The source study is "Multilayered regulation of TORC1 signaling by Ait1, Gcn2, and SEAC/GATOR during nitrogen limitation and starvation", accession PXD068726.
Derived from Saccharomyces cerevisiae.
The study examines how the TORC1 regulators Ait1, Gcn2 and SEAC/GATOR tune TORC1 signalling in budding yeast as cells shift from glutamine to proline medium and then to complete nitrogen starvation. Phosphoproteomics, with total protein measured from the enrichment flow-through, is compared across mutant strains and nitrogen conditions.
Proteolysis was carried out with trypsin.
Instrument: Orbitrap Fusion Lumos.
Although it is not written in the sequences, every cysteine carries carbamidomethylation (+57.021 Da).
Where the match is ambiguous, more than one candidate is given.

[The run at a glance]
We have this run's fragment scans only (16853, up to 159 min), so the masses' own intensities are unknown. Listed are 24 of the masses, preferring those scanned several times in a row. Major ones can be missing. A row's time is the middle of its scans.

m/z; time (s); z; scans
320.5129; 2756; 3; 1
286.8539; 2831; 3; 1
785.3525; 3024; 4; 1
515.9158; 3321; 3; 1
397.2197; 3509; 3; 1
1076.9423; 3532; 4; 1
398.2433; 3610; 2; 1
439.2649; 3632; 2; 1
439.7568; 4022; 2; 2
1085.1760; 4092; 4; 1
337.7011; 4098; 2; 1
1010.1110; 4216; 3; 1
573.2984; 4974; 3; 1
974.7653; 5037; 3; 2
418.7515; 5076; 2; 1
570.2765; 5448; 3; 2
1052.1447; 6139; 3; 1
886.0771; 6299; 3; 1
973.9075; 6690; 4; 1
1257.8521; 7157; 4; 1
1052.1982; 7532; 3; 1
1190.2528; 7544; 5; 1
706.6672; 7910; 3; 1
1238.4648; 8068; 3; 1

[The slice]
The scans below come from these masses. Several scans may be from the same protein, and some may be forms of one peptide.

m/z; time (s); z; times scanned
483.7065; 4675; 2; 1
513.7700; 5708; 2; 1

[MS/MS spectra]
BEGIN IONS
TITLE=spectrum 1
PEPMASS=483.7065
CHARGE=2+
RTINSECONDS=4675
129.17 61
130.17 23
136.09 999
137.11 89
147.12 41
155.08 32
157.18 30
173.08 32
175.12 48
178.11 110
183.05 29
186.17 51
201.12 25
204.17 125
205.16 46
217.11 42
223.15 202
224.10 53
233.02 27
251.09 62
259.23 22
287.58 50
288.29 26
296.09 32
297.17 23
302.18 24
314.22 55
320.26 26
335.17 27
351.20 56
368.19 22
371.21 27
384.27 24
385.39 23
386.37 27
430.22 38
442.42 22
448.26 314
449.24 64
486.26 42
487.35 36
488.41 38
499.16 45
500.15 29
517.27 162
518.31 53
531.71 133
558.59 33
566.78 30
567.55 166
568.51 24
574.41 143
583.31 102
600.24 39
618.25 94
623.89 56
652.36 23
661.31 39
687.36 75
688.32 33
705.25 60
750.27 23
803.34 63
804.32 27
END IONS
Peak identities:
351.20 y3 +FGK
448.26 y4 +P
803.34 y7 +STS(+79.97)
517.27 y5-H3PO4
Best match: YSTS(+79.97)PFGK (0.85)
Source protein: Protein SKG3 (SKG3, Q06315)

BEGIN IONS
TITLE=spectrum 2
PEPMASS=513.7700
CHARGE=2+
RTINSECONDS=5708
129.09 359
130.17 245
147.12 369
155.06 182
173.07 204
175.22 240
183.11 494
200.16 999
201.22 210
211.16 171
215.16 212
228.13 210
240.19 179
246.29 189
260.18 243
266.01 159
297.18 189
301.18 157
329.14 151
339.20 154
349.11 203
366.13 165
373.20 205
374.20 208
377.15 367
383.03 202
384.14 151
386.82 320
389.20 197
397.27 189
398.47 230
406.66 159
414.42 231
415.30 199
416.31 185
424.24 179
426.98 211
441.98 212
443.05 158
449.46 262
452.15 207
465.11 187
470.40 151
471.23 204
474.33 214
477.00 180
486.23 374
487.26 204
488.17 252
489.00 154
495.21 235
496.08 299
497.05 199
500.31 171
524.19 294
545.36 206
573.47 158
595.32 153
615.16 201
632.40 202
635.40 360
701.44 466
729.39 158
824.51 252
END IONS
Peak identities:
147.12 y1 +K
474.33 y4 +TLI
545.36 y5 +A
632.40 y6 +S
228.13 b2 +NL
701.44 y7-H3PO4
Best match: NLS(+79.97)SATLIK (0.85); NLSS(+79.97)ATLIK (0.05)
The peaks do not settle the modification site.
Source protein: SRP-independent targeting protein 1 (SND1, Q04007)

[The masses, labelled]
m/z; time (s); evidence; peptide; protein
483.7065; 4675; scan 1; YSTS(+79.97)PFGK; SKG3
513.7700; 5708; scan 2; NLS(+79.97)SATLIK (site uncertain); SND1